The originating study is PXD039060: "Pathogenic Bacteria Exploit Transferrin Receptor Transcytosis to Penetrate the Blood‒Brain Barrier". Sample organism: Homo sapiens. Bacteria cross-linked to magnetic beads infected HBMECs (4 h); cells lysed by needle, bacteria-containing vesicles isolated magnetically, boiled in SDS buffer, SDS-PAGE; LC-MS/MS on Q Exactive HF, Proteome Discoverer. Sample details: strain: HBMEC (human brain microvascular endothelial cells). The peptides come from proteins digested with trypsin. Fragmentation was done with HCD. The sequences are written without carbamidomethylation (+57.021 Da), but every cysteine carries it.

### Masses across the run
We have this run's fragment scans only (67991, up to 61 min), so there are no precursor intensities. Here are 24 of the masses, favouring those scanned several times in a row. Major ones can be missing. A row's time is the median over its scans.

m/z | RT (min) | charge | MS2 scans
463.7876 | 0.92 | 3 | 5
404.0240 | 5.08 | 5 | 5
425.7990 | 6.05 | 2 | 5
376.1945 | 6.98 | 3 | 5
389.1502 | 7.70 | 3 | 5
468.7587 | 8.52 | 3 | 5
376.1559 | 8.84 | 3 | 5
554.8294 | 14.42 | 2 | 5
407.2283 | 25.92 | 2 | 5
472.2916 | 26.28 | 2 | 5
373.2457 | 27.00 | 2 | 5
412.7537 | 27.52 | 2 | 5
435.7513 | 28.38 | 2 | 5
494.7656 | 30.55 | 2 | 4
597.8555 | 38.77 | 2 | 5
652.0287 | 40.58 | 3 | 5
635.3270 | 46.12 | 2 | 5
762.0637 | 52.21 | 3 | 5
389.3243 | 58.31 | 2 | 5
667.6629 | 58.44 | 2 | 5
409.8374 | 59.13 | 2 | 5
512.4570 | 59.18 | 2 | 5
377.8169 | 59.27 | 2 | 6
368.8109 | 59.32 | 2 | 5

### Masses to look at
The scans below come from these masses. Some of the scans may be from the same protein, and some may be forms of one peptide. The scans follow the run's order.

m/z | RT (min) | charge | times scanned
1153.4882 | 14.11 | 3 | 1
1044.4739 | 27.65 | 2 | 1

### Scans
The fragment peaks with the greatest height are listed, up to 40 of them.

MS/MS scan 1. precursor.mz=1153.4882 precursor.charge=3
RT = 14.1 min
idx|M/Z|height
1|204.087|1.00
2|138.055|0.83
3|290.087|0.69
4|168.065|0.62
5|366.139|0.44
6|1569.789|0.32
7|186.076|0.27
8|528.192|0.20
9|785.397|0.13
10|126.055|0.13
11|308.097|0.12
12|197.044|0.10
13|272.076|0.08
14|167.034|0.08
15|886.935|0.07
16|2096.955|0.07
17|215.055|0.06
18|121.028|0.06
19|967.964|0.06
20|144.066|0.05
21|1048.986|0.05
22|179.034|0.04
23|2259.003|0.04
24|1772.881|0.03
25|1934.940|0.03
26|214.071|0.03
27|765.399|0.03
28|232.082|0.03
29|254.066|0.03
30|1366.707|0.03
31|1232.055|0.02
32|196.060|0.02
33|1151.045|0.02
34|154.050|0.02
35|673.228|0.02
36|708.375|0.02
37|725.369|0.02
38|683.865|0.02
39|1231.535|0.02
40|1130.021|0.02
Assigned peaks: no ion series assigned
Peptide: no confident match

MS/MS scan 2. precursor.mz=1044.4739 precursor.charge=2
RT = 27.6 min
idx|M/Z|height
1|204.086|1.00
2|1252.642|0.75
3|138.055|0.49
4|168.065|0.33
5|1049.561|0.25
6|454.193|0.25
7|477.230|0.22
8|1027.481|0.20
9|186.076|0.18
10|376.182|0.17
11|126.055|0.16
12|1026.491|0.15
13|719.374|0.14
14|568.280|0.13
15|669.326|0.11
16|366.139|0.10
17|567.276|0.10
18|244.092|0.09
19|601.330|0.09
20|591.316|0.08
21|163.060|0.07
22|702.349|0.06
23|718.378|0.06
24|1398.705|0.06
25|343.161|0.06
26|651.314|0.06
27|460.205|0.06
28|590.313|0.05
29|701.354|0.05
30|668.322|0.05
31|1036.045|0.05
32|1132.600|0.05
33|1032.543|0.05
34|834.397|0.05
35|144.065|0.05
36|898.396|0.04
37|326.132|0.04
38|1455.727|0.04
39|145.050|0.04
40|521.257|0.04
Assigned peaks: no ion series assigned
Peptide: no reliable match

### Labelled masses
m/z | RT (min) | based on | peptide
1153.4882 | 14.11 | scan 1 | unknown
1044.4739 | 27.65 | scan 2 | unknown